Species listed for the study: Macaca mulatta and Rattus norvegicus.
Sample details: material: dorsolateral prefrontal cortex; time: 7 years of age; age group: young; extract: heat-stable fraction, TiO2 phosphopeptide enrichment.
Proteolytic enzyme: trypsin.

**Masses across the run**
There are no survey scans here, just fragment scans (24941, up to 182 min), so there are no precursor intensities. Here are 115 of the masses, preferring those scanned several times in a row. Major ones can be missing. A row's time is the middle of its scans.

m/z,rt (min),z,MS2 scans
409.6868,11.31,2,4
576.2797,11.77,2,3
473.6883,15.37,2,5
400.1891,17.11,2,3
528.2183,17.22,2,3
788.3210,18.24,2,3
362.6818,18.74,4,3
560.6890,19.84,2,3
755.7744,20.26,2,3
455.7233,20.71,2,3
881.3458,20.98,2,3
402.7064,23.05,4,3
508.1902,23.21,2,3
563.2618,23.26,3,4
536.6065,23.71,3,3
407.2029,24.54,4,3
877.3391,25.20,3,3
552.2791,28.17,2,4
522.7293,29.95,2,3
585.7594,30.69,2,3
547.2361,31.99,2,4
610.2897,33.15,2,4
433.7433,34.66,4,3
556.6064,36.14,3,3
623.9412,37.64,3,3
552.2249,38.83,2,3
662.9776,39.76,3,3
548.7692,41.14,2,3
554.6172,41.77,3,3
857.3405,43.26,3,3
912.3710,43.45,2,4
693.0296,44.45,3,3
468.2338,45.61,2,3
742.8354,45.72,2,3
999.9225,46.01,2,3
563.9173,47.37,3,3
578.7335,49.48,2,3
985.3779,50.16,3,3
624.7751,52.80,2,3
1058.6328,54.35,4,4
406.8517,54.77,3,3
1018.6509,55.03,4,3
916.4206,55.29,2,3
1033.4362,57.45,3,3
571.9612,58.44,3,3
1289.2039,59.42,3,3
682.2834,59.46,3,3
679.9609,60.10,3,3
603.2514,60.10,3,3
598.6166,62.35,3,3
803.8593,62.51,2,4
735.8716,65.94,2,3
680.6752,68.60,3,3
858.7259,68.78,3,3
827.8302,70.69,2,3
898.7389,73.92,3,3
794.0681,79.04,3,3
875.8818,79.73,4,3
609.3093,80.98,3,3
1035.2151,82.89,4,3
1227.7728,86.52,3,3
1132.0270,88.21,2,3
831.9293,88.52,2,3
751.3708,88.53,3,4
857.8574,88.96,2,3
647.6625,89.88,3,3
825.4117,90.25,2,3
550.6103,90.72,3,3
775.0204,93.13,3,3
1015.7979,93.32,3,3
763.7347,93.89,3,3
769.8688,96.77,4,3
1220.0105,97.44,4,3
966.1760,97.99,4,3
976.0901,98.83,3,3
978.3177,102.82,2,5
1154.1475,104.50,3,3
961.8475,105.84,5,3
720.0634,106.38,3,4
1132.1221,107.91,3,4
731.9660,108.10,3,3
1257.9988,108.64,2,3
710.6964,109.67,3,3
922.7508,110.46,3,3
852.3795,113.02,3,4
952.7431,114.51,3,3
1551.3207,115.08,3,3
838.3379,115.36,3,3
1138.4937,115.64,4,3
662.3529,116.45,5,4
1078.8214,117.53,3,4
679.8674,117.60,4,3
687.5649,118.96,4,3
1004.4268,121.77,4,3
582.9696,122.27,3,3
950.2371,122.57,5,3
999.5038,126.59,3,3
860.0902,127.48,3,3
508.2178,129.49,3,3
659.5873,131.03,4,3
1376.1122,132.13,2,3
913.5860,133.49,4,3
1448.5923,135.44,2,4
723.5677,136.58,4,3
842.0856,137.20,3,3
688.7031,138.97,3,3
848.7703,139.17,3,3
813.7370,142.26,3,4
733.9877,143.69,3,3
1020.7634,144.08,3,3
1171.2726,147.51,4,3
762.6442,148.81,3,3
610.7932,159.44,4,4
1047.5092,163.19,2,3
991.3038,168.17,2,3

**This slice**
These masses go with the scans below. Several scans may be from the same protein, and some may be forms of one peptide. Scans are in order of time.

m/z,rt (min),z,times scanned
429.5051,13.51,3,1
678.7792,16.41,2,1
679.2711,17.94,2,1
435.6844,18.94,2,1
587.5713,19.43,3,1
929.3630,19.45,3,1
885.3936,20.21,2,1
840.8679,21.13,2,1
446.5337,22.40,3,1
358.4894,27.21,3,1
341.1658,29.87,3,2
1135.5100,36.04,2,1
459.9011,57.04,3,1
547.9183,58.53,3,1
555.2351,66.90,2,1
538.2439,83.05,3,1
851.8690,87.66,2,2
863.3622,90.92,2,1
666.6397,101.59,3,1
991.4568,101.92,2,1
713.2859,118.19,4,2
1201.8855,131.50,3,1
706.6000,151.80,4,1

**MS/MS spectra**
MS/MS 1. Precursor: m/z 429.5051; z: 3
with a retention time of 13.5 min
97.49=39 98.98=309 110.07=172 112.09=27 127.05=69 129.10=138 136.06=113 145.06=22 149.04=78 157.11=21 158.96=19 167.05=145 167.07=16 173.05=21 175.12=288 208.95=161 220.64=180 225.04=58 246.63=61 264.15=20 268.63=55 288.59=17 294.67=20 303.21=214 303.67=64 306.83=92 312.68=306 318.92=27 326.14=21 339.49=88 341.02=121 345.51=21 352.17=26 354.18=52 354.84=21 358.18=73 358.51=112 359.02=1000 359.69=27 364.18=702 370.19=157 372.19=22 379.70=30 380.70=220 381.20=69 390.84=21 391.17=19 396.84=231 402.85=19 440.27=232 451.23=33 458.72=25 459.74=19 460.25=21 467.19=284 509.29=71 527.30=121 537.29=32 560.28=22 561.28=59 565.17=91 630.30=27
Identified fragments:
mz,ion
175.12,y(1)
303.21,y(2)
440.27,y(3)
220.64,y(3)^2+
527.30,y(4)
264.15,y(4)^2+
312.68,y(5)^2+
173.05,b(2)
157.11,y(1)-18
509.29,y(4)-18
303.67,y(5)-18^2+
565.17,b(5)-98
145.06,a(2)
396.84,p-98^3+
110.07,imm. H
112.09,imm. R-17
Ranked matches:
#1 GDS(+79.97)RS(+79.97)PSHKR	0.98
Protein: Serine/arginine repetitive matrix 2 (SRRM2, A0A1D5RIX1)

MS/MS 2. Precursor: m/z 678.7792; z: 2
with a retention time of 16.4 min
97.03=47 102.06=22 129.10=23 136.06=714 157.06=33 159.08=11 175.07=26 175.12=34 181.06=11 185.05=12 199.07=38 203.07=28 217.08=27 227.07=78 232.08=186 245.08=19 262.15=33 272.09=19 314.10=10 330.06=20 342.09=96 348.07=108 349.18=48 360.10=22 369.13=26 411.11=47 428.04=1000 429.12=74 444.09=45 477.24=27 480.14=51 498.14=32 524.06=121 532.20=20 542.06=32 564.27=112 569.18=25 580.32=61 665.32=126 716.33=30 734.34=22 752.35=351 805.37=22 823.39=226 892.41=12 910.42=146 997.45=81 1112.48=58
Identified fragments:
mz,ion
175.12,y(1)
262.15,y(2)
349.18,y(3)
477.24,y(4)
564.27,y(5)
665.32,y(6)
752.35,y(7)
823.39,y(8)
910.42,y(9)
997.45,y(10)
1112.48,y(11)
245.08,b(2)
360.10,b(3)
734.34,y(7)-18
805.37,y(8)-18
892.41,y(9)-18
227.07,b(2)-18
342.09,b(3)-18
429.12,b(4)-18
102.06,a(1)
217.08,a(2)
Ranked matches:
#1 EDDSSASTSQSSR	0.99
Protein: Eukaryotic translation initiation factor 4B (EIF4B, I0FPS4)

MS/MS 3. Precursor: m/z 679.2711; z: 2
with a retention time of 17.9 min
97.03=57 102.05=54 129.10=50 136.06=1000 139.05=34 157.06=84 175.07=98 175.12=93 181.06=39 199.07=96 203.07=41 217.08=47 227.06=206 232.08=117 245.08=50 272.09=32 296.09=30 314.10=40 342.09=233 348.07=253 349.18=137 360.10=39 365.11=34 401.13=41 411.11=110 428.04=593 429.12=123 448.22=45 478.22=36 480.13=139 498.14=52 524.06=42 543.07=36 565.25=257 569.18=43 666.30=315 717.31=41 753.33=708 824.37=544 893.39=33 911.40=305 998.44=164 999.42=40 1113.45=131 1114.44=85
Compared with scan 2, the neutral mass is about 0.98 Da heavier. The peaks in common include that scan's b(2), b(3), y(1) and y(3). Moved by the same mass: scan 2's y(4) to 478.22, y(5) to 565.25, y(6) to 666.30, y(7) to 753.33, y(8) to 824.37.
Identified fragments:
mz,ion
175.12,y(1)
349.18,y(3)
478.22,y(4)
565.25,y(5)
666.30,y(6)
753.33,y(7)
824.37,y(8)
911.40,y(9)
998.44,y(10)
1113.45,y(11)
245.08,b(2)
360.10,b(3)
893.39,y(9)-18
227.06,b(2)-18
342.09,b(3)-18
429.12,b(4)-18
102.05,a(1)
217.08,a(2)
157.06,internal SS-18
175.07,internal SS
203.07,internal DS
Ranked matches:
#1 EDDSSASTSQ(+0.98)SSR	0.99
Protein: Eukaryotic translation initiation factor 4B (EIF4B, I0FPS4)

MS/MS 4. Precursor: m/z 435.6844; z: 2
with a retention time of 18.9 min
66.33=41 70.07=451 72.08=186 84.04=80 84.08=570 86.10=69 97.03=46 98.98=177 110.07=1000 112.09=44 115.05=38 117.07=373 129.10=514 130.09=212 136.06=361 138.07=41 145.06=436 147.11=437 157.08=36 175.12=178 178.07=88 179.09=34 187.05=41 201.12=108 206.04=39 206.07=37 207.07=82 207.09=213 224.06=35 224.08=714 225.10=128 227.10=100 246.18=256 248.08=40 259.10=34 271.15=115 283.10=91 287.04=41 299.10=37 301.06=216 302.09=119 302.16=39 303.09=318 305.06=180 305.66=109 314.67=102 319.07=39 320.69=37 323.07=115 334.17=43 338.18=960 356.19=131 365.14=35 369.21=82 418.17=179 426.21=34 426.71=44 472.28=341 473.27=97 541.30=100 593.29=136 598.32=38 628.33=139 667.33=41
Identified fragments:
mz,ion
147.11,y(1)
246.18,y(2)
472.28,y(4)
145.06,b(2)
129.10,y(1)-18
130.09,y(1)-17
541.30,y(5)-98
271.15,y(5)-98^2+
628.33,y(6)-98
314.67,y(6)-98^2+
117.07,a(2)
70.07,imm. P
72.08,imm. V
84.04,imm. E-18
84.08,imm. K-17
Ranked matches:
#1 SGSS(+79.97)PEVK	0.65
Protein: Serine/arginine repetitive matrix 2 (SRRM2, A0A1D5RIX1), if the peptide is right

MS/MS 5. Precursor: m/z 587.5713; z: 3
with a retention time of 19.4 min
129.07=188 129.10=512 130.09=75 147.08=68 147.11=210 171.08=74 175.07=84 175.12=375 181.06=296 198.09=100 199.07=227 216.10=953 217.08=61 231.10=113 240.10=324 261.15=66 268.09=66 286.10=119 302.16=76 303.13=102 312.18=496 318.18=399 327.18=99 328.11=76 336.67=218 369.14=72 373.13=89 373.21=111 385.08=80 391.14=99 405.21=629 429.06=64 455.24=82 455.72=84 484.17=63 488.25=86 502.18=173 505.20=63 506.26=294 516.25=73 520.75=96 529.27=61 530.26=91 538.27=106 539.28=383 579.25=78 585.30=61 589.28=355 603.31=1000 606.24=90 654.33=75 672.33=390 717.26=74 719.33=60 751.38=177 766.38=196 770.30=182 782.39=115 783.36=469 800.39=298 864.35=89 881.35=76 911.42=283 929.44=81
Identified fragments:
mz,ion
147.11,y(1)
261.15,y(3)
318.18,y(4)
405.21,y(5)
506.26,y(6)
603.31,y(7)
302.16,y(7)^2+
770.30,y(8)
216.10,b(2)
303.13,b(3)
606.24,b(6)
129.10,y(1)-18
130.09,y(1)-17
488.25,y(6)-18
585.30,y(7)-18
672.33,y(8)-98
336.67,y(8)-98^2+
800.39,y(9)-98
881.35,y(9)-17
505.20,y(10)-17^2+
198.09,b(2)-18
199.07,b(2)-17
286.10,b(3)-17
373.13,b(4)-17
717.26,b(7)-18
147.08,internal SS-28
175.07,internal SS
217.08,internal DT
231.10,internal TE
391.14,internal SSDT
Ranked matches:
#1 SQSSDTEQQS(+79.97)PTSGGGK	0.99
Protein: Eukaryotic translation initiation factor 4B (EIF4B, I0FPS4)

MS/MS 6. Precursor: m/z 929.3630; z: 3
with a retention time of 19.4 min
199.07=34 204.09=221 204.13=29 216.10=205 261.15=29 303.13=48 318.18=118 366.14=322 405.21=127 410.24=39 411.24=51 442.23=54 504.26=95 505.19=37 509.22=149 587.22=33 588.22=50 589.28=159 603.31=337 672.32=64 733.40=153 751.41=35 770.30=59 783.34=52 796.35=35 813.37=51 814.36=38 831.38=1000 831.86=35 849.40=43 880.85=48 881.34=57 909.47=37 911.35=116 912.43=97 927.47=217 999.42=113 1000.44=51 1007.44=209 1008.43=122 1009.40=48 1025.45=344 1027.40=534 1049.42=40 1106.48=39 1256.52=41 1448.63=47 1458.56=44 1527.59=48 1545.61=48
Identified fragments:
mz,ion
204.13,y(2)
261.15,y(3)
318.18,y(4)
405.21,y(5)
603.31,y(7)
770.30,y(8)
1256.52,y(12)
672.32,y(8)-98
881.34,y(9)-17
1009.40,y(10)-17
1527.59,y(15)-98
Ranked matches:
#1 RSS(+79.97)NPPARSQSS(+79.97)DTEQQS(+79.97)PTSGGGK	0.10
#2 RS(+79.97)SNPPARSQSS(+79.97)DTEQQS(+79.97)PTSGGGK	0.05
#3 RS(+79.97)S(+79.97)NPPARSQSSDTEQQS(+79.97)PTSGGGK	0.05
#4 RSSNPPARS(+79.97)QSS(+79.97)DTEQQS(+79.97)PTSGGGK	0.05
Protein: Eukaryotic translation initiation factor 4B (EIF4B, I0FPS4), if the peptide is right

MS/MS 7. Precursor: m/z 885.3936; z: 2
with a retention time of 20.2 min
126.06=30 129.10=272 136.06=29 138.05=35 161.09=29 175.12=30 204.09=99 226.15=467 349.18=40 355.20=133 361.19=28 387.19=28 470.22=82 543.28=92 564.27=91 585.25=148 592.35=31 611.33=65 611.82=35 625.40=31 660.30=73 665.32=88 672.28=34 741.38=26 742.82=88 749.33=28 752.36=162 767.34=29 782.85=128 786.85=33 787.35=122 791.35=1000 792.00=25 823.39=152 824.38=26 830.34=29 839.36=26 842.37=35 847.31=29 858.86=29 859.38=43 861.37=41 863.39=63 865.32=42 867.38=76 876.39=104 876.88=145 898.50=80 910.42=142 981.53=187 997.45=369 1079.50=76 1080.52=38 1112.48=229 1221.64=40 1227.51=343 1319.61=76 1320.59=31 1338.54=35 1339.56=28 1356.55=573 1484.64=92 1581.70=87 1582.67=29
Against scan 2, the neutral mass is about 413.23 Da heavier. The peaks in common include that scan's y(3), y(5), y(6), y(7), y(8), y(9), y(10) and y(11).
Identified fragments:
mz,ion
175.12,y(1)
349.18,y(3)
564.27,y(5)
665.32,y(6)
752.36,y(7)
823.39,y(8)
910.42,y(9)
997.45,y(10)
1112.48,y(11)
1227.51,y(12)
1356.55,y(13)
1484.64,y(14)
742.82,y(14)^2+
1581.70,y(15)
791.35,y(15)^2+
543.28,b(5)
1338.54,y(13)-18
161.09,a(2)
876.39,p-18^2+
876.88,p-17^2+
226.15,internal PK
355.20,internal PKE
470.22,internal PKED
585.25,internal PKEDD
672.28,internal PKEDDS
Ranked matches:
#1 STPKEDDSSASTSQSSR	0.99
Protein: Eukaryotic translation initiation factor 4B (EIF4B, I0FPS4)

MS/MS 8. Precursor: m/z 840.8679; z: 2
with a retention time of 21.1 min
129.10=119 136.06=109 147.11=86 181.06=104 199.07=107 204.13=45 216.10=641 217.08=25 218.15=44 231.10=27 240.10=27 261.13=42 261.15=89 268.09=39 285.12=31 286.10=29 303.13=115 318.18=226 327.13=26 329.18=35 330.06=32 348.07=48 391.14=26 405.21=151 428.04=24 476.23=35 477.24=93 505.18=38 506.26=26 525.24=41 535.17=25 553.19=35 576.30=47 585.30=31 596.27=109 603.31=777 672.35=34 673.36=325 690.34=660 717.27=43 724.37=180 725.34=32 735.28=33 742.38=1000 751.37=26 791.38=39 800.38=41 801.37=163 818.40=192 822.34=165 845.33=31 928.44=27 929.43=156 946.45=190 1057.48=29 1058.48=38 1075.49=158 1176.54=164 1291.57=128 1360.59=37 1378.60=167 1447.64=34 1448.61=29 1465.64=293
Compared with scan 5, this peptide measures about 79.97 Da lighter. Recurring here: that scan's b(2), b(3), y(1), y(3), y(4), y(5), y(6) and y(7). Shifted by that mass: scan 5's y(8) to 690.34.
Identified fragments:
mz,ion
147.11,y(1)
204.13,y(2)
261.15,y(3)
318.18,y(4)
405.21,y(5)
506.26,y(6)
603.31,y(7)
690.34,y(8)
818.40,y(9)
946.45,y(10)
1075.49,y(11)
1176.54,y(12)
1291.57,y(13)
1378.60,y(14)
1465.64,y(15)
216.10,b(2)
303.13,b(3)
505.18,b(5)
735.28,b(7)
129.10,y(1)-18
585.30,y(7)-18
800.38,y(9)-18
801.37,y(9)-17
928.44,y(10)-18
929.43,y(10)-17
1057.48,y(11)-18
1058.48,y(11)-17
1360.59,y(14)-18
1447.64,y(15)-18
1448.61,y(15)-17
199.07,b(2)-17
285.12,b(3)-18
286.10,b(3)-17
717.27,b(7)-18
845.33,b(8)-18
217.08,internal DT
231.10,internal TE
391.14,internal SSDT
Ranked matches:
#1 SQSSDTEQQSPTSGGGK	0.99
Protein: Eukaryotic translation initiation factor 4B (EIF4B, I0FPS4)

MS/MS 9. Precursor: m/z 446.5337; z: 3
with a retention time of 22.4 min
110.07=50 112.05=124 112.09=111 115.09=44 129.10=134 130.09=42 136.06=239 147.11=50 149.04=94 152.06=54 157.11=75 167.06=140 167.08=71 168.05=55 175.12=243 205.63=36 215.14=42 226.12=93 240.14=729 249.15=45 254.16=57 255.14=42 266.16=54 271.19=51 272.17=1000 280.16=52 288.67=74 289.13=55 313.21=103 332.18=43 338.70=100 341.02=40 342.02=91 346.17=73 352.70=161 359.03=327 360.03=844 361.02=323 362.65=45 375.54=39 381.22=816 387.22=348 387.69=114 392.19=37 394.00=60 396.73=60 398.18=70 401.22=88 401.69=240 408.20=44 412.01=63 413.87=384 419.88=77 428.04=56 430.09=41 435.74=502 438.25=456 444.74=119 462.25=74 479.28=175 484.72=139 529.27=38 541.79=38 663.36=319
Identified fragments:
mz,ion
175.12,y(1)
272.17,y(2)
313.21,b(2)
157.11,b(2)^2+
205.63,b(3)^2+
289.13,b(4)^2+
401.69,b(6)^2+
254.16,y(2)-18
255.14,y(2)-17
438.25,y(4)-98
663.36,y(6)-98
332.18,y(6)-98^2+
479.28,b(4)-98
240.14,b(4)-98^2+
288.67,b(5)-98^2+
352.70,b(6)-98^2+
484.72,b(8)-98^2+
413.87,p-98^3+
226.12,internal PQ
112.09,imm. R-17
Ranked matches:
#1 RRPS(+79.97)PQPS(+79.97)PR	0.99
Protein: Serine/arginine repetitive matrix 2 (SRRM2, A0A1D5RIX1)

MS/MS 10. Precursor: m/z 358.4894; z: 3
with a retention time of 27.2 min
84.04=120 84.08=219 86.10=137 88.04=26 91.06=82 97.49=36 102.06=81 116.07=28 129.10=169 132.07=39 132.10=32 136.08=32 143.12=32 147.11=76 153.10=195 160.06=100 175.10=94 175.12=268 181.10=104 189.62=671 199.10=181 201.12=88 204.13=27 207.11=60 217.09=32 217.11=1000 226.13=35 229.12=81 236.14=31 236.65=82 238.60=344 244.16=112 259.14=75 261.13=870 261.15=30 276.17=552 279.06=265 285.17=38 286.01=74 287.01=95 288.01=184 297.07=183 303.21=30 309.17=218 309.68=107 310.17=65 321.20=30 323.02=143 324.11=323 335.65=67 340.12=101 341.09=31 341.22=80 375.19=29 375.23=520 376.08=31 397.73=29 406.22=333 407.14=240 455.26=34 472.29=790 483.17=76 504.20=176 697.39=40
Identified fragments:
mz,ion
175.12,y(1)
276.17,y(2)
375.23,y(3)
472.29,y(4)
236.65,y(4)^2+
285.17,y(5)^2+
324.11,b(2)
259.14,y(2)-17
455.26,y(4)-17
226.13,b(2)-98
407.14,b(3)-98
504.20,b(4)-98
Ranked matches:
#1 S(+79.97)RT(+79.97)PPVTR	0.99
Protein: Serine/arginine repetitive matrix 2 (SRRM2, A0A1D5RIX1)

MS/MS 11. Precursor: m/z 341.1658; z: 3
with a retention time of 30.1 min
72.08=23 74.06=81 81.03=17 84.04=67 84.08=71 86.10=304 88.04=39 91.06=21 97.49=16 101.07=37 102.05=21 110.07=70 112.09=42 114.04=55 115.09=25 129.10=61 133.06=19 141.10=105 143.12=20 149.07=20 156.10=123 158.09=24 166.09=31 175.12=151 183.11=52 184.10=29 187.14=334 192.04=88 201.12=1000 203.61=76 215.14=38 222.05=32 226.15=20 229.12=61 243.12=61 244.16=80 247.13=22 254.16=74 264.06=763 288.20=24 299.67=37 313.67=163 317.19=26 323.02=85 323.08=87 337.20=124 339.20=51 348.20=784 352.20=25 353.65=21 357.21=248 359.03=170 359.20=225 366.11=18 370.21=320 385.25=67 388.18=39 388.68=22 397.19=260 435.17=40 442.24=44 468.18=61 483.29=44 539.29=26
Identified fragments:
mz,ion
175.12,y(1)
359.20,y(3)
397.19,y(6)^2+
229.12,b(2)
158.09,y(1)-17
442.24,y(4)-98
299.67,y(5)-98^2+
348.20,y(6)-98^2+
388.18,y(6)-18^2+
388.68,y(6)-17^2+
88.04,a(1)
201.12,a(2)
254.16,internal PR
435.17,internal PRT(+79.97)
86.10,imm. L/I
112.09,imm. R-17
Ranked matches:
#1 DIPRT(+79.97)PSR	0.85
Protein: Serine/arginine repetitive matrix 2 (SRRM2, A0A1D5RIX1)

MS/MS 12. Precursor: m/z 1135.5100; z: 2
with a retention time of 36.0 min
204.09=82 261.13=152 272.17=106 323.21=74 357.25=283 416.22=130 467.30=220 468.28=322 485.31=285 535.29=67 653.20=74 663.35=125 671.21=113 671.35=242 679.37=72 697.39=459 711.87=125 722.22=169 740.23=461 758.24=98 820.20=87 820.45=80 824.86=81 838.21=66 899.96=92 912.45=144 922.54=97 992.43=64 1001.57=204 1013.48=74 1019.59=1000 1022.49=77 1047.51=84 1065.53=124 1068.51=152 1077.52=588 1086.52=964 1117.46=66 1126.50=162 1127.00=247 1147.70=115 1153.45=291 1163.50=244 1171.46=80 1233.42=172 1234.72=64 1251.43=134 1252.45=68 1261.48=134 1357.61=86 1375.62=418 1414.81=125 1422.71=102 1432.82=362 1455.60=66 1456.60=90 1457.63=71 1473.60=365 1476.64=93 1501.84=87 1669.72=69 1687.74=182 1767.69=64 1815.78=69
Identified fragments:
mz,ion
357.25,y(3)
485.31,y(4)
697.39,y(6)
922.54,y(8)
1019.59,y(9)
1234.72,y(11)
1432.82,y(13)
671.21,b(5)
838.21,b(6)
1251.43,b(10)
467.30,y(4)-18
468.28,y(4)-17
679.37,y(6)-18
1001.57,y(9)-18
1414.81,y(13)-18
1501.84,y(14)-98
653.20,b(5)-18
740.23,b(6)-98
820.20,b(6)-18
1153.45,b(10)-98
1233.42,b(10)-18
1687.74,b(15)-98
1013.48,b(18)-98^2+
1086.52,p-98^2+
1126.50,p-18^2+
1127.00,p-17^2+
323.21,internal KPP
535.29,internal PPKPD
663.35,internal PPKPDQ
Ranked matches:
#1 EEDC(+57.02)HS(+79.97)PTSKPPKPDQPLK	0.99
Protein: Eukaryotic translation initiation factor 4B (EIF4B, I0FPS4)

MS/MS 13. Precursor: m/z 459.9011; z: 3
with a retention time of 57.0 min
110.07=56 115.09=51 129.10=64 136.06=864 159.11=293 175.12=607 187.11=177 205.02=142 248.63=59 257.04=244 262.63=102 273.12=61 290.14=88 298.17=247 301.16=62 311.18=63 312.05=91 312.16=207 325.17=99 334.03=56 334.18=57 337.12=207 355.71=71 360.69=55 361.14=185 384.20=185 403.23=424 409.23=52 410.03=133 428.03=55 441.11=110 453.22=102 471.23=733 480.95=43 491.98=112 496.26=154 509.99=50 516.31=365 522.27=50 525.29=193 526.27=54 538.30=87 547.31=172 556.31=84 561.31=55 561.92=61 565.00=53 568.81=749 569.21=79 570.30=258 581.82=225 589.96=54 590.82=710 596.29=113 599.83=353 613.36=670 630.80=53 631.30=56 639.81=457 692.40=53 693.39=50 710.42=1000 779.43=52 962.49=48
Identified fragments:
mz,ion
175.12,y(1)
290.14,y(2)
403.23,y(3)
516.31,y(4)
613.36,y(5)
710.42,y(6)
355.71,y(6)^2+
596.29,y(10)^2+
639.81,y(11)^2+
187.11,b(2)
273.12,y(2)-17
692.40,y(6)-18
693.39,y(6)-17
779.43,y(7)-98
547.31,y(10)-98^2+
590.82,y(11)-98^2+
630.80,y(11)-18^2+
631.30,y(11)-17^2+
570.30,b(6)-98
334.18,b(7)-98^2+
159.11,a(2)
301.16,internal SGR
Ranked matches:
#1 VSGRTS(+79.97)PPLLDR	0.95
Protein: Serine/arginine repetitive matrix 2 (SRRM2, A0A1D5RIX1)

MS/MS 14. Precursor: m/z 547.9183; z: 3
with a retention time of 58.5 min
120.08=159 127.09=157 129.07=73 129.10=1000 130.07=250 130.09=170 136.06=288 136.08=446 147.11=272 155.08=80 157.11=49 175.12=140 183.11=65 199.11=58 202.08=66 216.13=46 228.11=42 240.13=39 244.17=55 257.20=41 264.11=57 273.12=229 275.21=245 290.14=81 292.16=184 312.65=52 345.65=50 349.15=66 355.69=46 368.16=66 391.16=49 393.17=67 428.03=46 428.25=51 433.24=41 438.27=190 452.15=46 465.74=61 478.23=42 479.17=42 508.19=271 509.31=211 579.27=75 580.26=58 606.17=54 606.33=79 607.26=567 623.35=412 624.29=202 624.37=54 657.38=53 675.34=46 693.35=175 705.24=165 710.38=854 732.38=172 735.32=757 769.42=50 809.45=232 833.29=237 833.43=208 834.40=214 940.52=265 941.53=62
Identified fragments:
mz,ion
147.11,y(1)
275.21,y(2)
438.27,y(3)
509.31,y(4)
623.35,y(5)
710.38,y(6)
355.69,y(6)^2+
809.45,y(7)
606.17,b(4)
705.24,b(5)
833.29,b(6)
129.10,y(1)-18
130.09,y(1)-17
257.20,y(2)-18
606.33,y(5)-17
693.35,y(6)-17
393.17,b(3)-98
508.19,b(4)-98
607.26,b(5)-98
735.32,b(6)-98
368.16,b(6)-98^2+
834.40,b(7)-98
202.08,internal SN
273.12,internal SNA
292.16,internal YK
349.15,internal NAY
136.08,imm. Y
Ranked matches:
#1 S(+79.97)WHDVQVSNAYKK	0.99
Protein: a variant or close relative of Tumor protein D54 (EGK_02172, A0A8J8XTN6)

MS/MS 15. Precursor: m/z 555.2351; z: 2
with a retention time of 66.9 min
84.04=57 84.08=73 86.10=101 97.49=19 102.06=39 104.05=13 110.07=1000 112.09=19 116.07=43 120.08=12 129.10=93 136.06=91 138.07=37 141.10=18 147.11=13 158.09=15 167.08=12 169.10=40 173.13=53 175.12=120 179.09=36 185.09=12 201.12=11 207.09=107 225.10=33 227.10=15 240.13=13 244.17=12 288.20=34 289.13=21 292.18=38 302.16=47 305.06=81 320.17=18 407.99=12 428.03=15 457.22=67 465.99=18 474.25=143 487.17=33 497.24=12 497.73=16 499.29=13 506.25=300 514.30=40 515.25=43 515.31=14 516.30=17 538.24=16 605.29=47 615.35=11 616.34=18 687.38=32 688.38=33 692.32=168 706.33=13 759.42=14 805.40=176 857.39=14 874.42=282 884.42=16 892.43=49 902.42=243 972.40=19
Identified fragments:
mz,ion
175.12,y(1)
474.25,y(4)
605.29,y(5)
692.32,y(6)
805.40,y(7)
972.40,y(8)
305.06,b(2)
158.09,y(1)-17
289.13,y(2)-17
457.22,y(4)-17
874.42,y(8)-98
207.09,b(2)-98
320.17,b(3)-98
487.17,b(4)-18
538.24,b(5)-98
706.33,b(7)-98
506.25,p-98^2+
141.10,internal PA-28
169.10,internal PA
173.13,internal IS-28
201.12,internal IS
86.10,imm. L/I
104.05,imm. M
110.07,imm. H
112.09,imm. R-17
Ranked matches:
#1 HS(+79.97)ISMPAMR	0.99
Protein: Tumor protein D54 (EGK_02172, A0A8J8XTN6)

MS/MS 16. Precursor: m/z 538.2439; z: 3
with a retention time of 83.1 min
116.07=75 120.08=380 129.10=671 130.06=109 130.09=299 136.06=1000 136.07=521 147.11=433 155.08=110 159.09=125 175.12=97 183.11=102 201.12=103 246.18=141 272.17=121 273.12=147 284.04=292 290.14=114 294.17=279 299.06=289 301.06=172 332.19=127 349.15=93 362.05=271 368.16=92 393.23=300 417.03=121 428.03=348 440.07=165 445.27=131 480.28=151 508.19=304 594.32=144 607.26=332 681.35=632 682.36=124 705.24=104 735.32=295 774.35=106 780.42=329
Identified fragments:
mz,ion
147.11,y(1)
246.18,y(2)
480.28,y(4)
594.32,y(5)
681.35,y(6)
780.42,y(7)
705.24,b(5)
129.10,y(1)-18
130.09,y(1)-17
508.19,b(4)-98
607.26,b(5)-98
735.32,b(6)-98
368.16,b(6)-98^2+
273.12,internal SNA
349.15,internal NAY
136.07,imm. Y
159.09,imm. W
Ranked matches:
#1 S(+79.97)WHDVQVSNAYVK	0.99
Protein: Tumor protein D54 (EGK_02172, A0A8J8XTN6)

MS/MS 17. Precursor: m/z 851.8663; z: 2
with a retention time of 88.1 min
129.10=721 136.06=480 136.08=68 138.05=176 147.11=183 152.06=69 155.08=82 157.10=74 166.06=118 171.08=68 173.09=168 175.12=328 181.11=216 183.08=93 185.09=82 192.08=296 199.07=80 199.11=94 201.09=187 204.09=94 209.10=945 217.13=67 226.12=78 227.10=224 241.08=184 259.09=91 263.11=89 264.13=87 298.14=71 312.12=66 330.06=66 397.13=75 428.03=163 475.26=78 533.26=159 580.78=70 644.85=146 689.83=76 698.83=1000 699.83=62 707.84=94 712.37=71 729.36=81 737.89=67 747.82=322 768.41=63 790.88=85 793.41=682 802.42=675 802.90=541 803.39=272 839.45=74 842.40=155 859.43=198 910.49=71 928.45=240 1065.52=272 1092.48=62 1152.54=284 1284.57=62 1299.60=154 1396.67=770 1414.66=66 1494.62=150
Identified fragments:
mz,ion
175.12,y(1)
712.37,y(6)
859.43,y(7)
1494.62,y(12)
747.82,y(12)^2+
209.10,b(2)
842.40,y(7)-17
928.45,y(8)-98
1065.52,y(9)-98
533.26,y(9)-98^2+
1152.54,y(10)-98
1299.60,y(11)-98
1396.67,y(12)-98
698.83,y(12)-98^2+
181.11,a(2)
136.08,imm. Y
Ranked matches:
#1 AHPFSHS(+79.97)FSSYSIR	0.90
Protein: Tumor protein D54 (EGK_02172, A0A8J8XTN6)

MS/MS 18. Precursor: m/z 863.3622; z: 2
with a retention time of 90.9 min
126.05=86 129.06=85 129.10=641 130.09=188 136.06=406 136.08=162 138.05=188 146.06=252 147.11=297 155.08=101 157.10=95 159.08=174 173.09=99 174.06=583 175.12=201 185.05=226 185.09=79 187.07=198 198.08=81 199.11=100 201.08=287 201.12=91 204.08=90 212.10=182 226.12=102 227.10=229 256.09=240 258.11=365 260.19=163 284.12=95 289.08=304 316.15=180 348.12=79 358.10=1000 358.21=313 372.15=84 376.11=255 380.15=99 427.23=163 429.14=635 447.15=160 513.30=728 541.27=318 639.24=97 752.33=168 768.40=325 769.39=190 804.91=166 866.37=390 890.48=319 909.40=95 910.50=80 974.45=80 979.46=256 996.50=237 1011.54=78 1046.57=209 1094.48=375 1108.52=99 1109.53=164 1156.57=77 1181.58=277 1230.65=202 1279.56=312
Identified fragments:
mz,ion
147.11,y(1)
358.21,y(3)
639.24,y(5)
752.33,y(6)
866.37,y(7)
979.46,y(8)
1094.48,y(9)
1279.56,y(11)
174.06,b(1)
289.08,b(2)
376.11,b(3)
447.15,b(4)
129.10,y(1)-18
130.09,y(1)-17
427.23,y(4)-98
541.27,y(5)-98
768.40,y(7)-98
996.50,y(9)-98
1181.58,y(11)-98
358.10,b(3)-18
429.14,b(4)-18
146.06,a(1)
348.12,a(3)
129.06,internal AG
159.08,internal SA
212.10,internal PN
372.15,internal AGQD
Ranked matches:
#1 (+42.01)-MDSAGQDINLNS(+79.97)PNK	0.99
Protein: Tumor protein D54 (EGK_02172, A0A8J8XTN6)

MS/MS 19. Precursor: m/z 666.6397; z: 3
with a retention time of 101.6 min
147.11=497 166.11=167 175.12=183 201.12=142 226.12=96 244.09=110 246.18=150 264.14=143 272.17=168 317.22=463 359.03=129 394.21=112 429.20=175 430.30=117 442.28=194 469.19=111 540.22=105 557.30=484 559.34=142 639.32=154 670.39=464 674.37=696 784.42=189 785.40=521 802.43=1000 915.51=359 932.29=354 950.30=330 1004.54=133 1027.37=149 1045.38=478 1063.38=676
Identified fragments:
mz,ion
175.12,y(1)
272.17,y(2)
442.28,y(4)
557.30,y(5)
670.39,y(6)
1045.38,b(10)
Ranked matches:
#1 AGM(+15.99)SSNQSVS(+79.97)SPVLDAVPR	0.40
#2 AGM(+15.99)SSNQSVSS(+79.97)PVLDAVPR	0.30
#3 AGM(+15.99)SSNQS(+79.97)VSSPVLDAVPR	0.10
Protein: Serine/arginine repetitive matrix 2 (SRRM2, A0A1D5RIX1), if the peptide is right

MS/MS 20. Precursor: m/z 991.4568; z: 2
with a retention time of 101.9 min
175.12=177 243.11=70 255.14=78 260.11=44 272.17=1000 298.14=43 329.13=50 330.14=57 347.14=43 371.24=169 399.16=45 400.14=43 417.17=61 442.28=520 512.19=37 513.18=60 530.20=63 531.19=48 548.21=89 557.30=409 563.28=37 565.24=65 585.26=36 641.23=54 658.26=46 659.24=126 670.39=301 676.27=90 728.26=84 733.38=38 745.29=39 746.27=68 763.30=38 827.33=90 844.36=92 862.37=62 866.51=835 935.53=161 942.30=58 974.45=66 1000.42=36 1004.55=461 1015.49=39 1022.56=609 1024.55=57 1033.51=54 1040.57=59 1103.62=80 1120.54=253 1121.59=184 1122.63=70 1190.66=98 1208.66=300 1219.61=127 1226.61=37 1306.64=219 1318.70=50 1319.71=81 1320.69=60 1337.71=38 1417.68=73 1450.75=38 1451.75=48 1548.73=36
Identified fragments:
mz,ion
175.12,y(1)
272.17,y(2)
371.24,y(3)
442.28,y(4)
557.30,y(5)
670.39,y(6)
866.51,y(8)
1033.51,y(9)
1120.54,y(10)
1219.61,y(11)
1306.64,y(12)
1548.73,y(14)
260.11,b(3)
347.14,b(4)
548.21,b(6)
676.27,b(7)
763.30,b(8)
862.37,b(9)
255.14,y(2)-17
935.53,y(9)-98
1015.49,y(9)-18
1022.56,y(10)-98
1208.66,y(12)-98
1417.68,y(13)-17
1450.75,y(14)-98
329.13,b(4)-18
530.20,b(6)-18
531.19,b(6)-17
658.26,b(7)-18
659.24,b(7)-17
745.29,b(8)-18
746.27,b(8)-17
844.36,b(9)-18
243.11,internal NQ
330.14,internal SNQ
417.17,internal SSNQ
1451.75,y(14)-98 iso1
Ranked matches:
#1 AGMSSNQSVSS(+79.97)PVLDAVPR	0.99
Protein: Serine/arginine repetitive matrix 2 (SRRM2, A0A1D5RIX1)

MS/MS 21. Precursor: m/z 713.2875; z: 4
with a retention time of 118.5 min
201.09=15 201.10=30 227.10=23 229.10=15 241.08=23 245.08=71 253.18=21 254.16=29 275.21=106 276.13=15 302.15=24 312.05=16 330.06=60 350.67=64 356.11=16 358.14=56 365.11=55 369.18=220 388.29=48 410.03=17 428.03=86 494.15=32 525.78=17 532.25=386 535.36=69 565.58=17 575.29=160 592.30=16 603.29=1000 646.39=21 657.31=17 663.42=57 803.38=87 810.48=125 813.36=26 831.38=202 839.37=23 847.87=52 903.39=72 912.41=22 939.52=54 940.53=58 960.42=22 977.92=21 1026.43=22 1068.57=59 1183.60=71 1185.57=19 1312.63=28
Identified fragments:
mz,ion
275.21,y(2)
388.29,y(3)
535.36,y(4)
663.42,y(5)
810.48,y(6)
939.52,y(7)
1068.57,y(8)
1183.60,y(9)
592.30,y(9)^2+
1312.63,y(10)
254.16,b(2)
369.18,b(3)
532.25,b(4)
603.29,b(5)
302.15,b(5)^2+
350.67,b(6)^2+
831.38,b(7)
960.42,b(8)
646.39,y(5)-17
525.78,y(8)-18^2+
575.29,a(5)
803.38,a(7)
201.10,internal PM-28
229.10,internal PM
245.08,internal DE
276.13,internal FQ
358.14,internal PME
940.53,y(7) iso1
Ranked matches:
#1 RPDYAPMES(+79.97)S(+79.97)DEEDEEFQFIKK	0.99
Protein: Microfibril associated protein 1 (MFAP1, G7MX16)

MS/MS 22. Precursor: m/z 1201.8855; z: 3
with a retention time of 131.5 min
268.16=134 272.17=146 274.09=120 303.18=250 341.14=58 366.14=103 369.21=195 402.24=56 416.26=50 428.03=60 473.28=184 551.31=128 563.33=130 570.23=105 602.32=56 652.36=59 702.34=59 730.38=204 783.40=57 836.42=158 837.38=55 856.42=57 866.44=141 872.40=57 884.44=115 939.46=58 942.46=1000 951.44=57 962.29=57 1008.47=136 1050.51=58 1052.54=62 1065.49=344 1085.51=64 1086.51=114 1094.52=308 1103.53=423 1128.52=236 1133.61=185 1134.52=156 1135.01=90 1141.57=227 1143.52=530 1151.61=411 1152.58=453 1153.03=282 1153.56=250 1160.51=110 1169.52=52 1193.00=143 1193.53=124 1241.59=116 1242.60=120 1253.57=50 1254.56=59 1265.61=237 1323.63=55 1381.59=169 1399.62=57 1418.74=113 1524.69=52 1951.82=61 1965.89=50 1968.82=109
Identified fragments:
mz,ion
303.18,y(2)
402.24,y(3)
473.28,y(4)
602.32,y(5)
730.38,y(6)
942.46,y(8)
1128.52,y(10)
551.31,b(6)
652.36,b(7)
783.40,b(8)
1399.62,y(13)-18
1968.82,y(18)-18
866.44,b(9)-98
1133.61,b(12)-98
268.16,internal PAV
341.14,internal PDQ
369.21,internal AVTP
570.23,internal PVDEE
Ranked matches:
#1 GPSPLVTMT(+79.97)PAVP(+15.99)AVTPVDEESSDGEPDQEAVQR selected as M+2	0.40
#2 GPSPLVTMT(+79.97)PAVPAVTP(+15.99)VDEESSDGEPDQEAVQR selected as M+2	0.35
#3 GPSPLVTMT(+79.97)P(+15.99)AVPAVTPVDEESSDGEPDQEAVQR selected as M+2	0.15
Protein: Serine/threonine-protein kinase SIK3 (SIK3, A0A1D5Q6B4)

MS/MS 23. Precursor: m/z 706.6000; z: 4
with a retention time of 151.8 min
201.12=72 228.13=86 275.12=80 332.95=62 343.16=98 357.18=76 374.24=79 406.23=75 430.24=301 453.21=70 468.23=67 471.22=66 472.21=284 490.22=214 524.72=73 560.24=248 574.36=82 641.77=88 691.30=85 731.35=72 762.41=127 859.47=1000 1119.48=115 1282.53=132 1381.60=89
Identified fragments:
mz,ion
374.24,y(4)
574.36,y(6)
762.41,y(8)
859.47,y(9)
430.24,y(9)^2+
275.12,b(2)
731.35,b(6)
524.72,b(9)^2+
1119.48,b(10)
560.24,b(10)^2+
1282.53,b(11)
641.77,b(11)^2+
1381.60,b(12)
691.30,b(12)^2+
357.18,b(6)-18^2+
201.12,internal SL
228.13,internal VQ
343.16,internal LDN
Ranked matches:
#1 HHTIQNSDDAYVQLDNLPGMSLVAGK	0.90
Protein: Serine/threonine-protein kinase SIK3 (SIK3, A0A1D5Q6B4)

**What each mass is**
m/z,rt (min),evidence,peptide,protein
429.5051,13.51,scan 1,GDS(+79.97)RS(+79.97)PSHKR,SRRM2
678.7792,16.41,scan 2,EDDSSASTSQSSR,EIF4B
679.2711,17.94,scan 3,EDDSSASTSQ(+0.98)SSR,EIF4B
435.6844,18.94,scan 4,SGSS(+79.97)PEVK (uncertain),"SRRM2, if the peptide is right"
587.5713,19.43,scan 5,SQSSDTEQQS(+79.97)PTSGGGK,EIF4B
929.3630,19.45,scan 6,RSS(+79.97)NPPARSQSS(+79.97)DTEQQS(+79.97)PTSGGGK (only a guess),"EIF4B, if the peptide is right"
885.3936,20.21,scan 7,STPKEDDSSASTSQSSR,EIF4B
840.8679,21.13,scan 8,SQSSDTEQQSPTSGGGK,EIF4B
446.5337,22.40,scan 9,RRPS(+79.97)PQPS(+79.97)PR,SRRM2
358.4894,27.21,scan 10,S(+79.97)RT(+79.97)PPVTR,SRRM2
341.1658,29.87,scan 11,DIPRT(+79.97)PSR,SRRM2
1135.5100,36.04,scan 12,EEDC(+57.02)HS(+79.97)PTSKPPKPDQPLK,EIF4B
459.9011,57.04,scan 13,VSGRTS(+79.97)PPLLDR,SRRM2
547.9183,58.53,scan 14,S(+79.97)WHDVQVSNAYKK,a variant or close relative of Tumor protein D54 (A0A8J8XTN6)
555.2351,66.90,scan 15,HS(+79.97)ISMPAMR,Tumor protein D54 (A0A8J8XTN6)
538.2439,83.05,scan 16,S(+79.97)WHDVQVSNAYVK,Tumor protein D54 (A0A8J8XTN6)
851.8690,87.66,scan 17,AHPFSHS(+79.97)FSSYSIR,Tumor protein D54 (A0A8J8XTN6)
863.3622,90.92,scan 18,(+42.01)-MDSAGQDINLNS(+79.97)PNK,Tumor protein D54 (A0A8J8XTN6)
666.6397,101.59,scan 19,AGM(+15.99)SSNQSVS(+79.97)SPVLDAVPR (only a guess),"SRRM2, if the peptide is right"
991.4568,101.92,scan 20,AGMSSNQSVSS(+79.97)PVLDAVPR,SRRM2
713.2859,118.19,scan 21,RPDYAPMES(+79.97)S(+79.97)DEEDEEFQFIKK,MFAP1
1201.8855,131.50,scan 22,GPSPLVTMT(+79.97)PAVP(+15.99)AVTPVDEESSDGEPDQEAVQR selected as M+2 (site uncertain),SIK3
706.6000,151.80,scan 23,HHTIQNSDDAYVQLDNLPGMSLVAGK,SIK3

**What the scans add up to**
- Scans 1, 9, 10, 11, 13 and 20: 6 peptides of Serine/arginine repetitive matrix 2 (SRRM2, A0A1D5RIX1). These scans cover residues 1394-1412, 1468-1475, 1925-1932, 2393-2404, 2699-2708 and 2725-2734 of its 2752 residues. Scans 4 and 19 may belong here too.
- Scans 2, 3, 5, 7, 8 and 12: 4 peptides of Eukaryotic translation initiation factor 4B (EIF4B, I0FPS4). These scans cover residues 336-352, 455-473 and 496-512 of its 612 residues. Scan 6 may belong here too.
- Scans 14, 15, 16, 17 and 18: 5 peptides of Tumor protein D54 (EGK_02172, A0A8J8XTN6) or of its close relatives.
- Scans 22 and 23: 2 peptides of Serine/threonine-protein kinase SIK3 (SIK3, A0A1D5Q6B4). These scans cover residues 615-648 and 1310-1335 of its 1416 residues.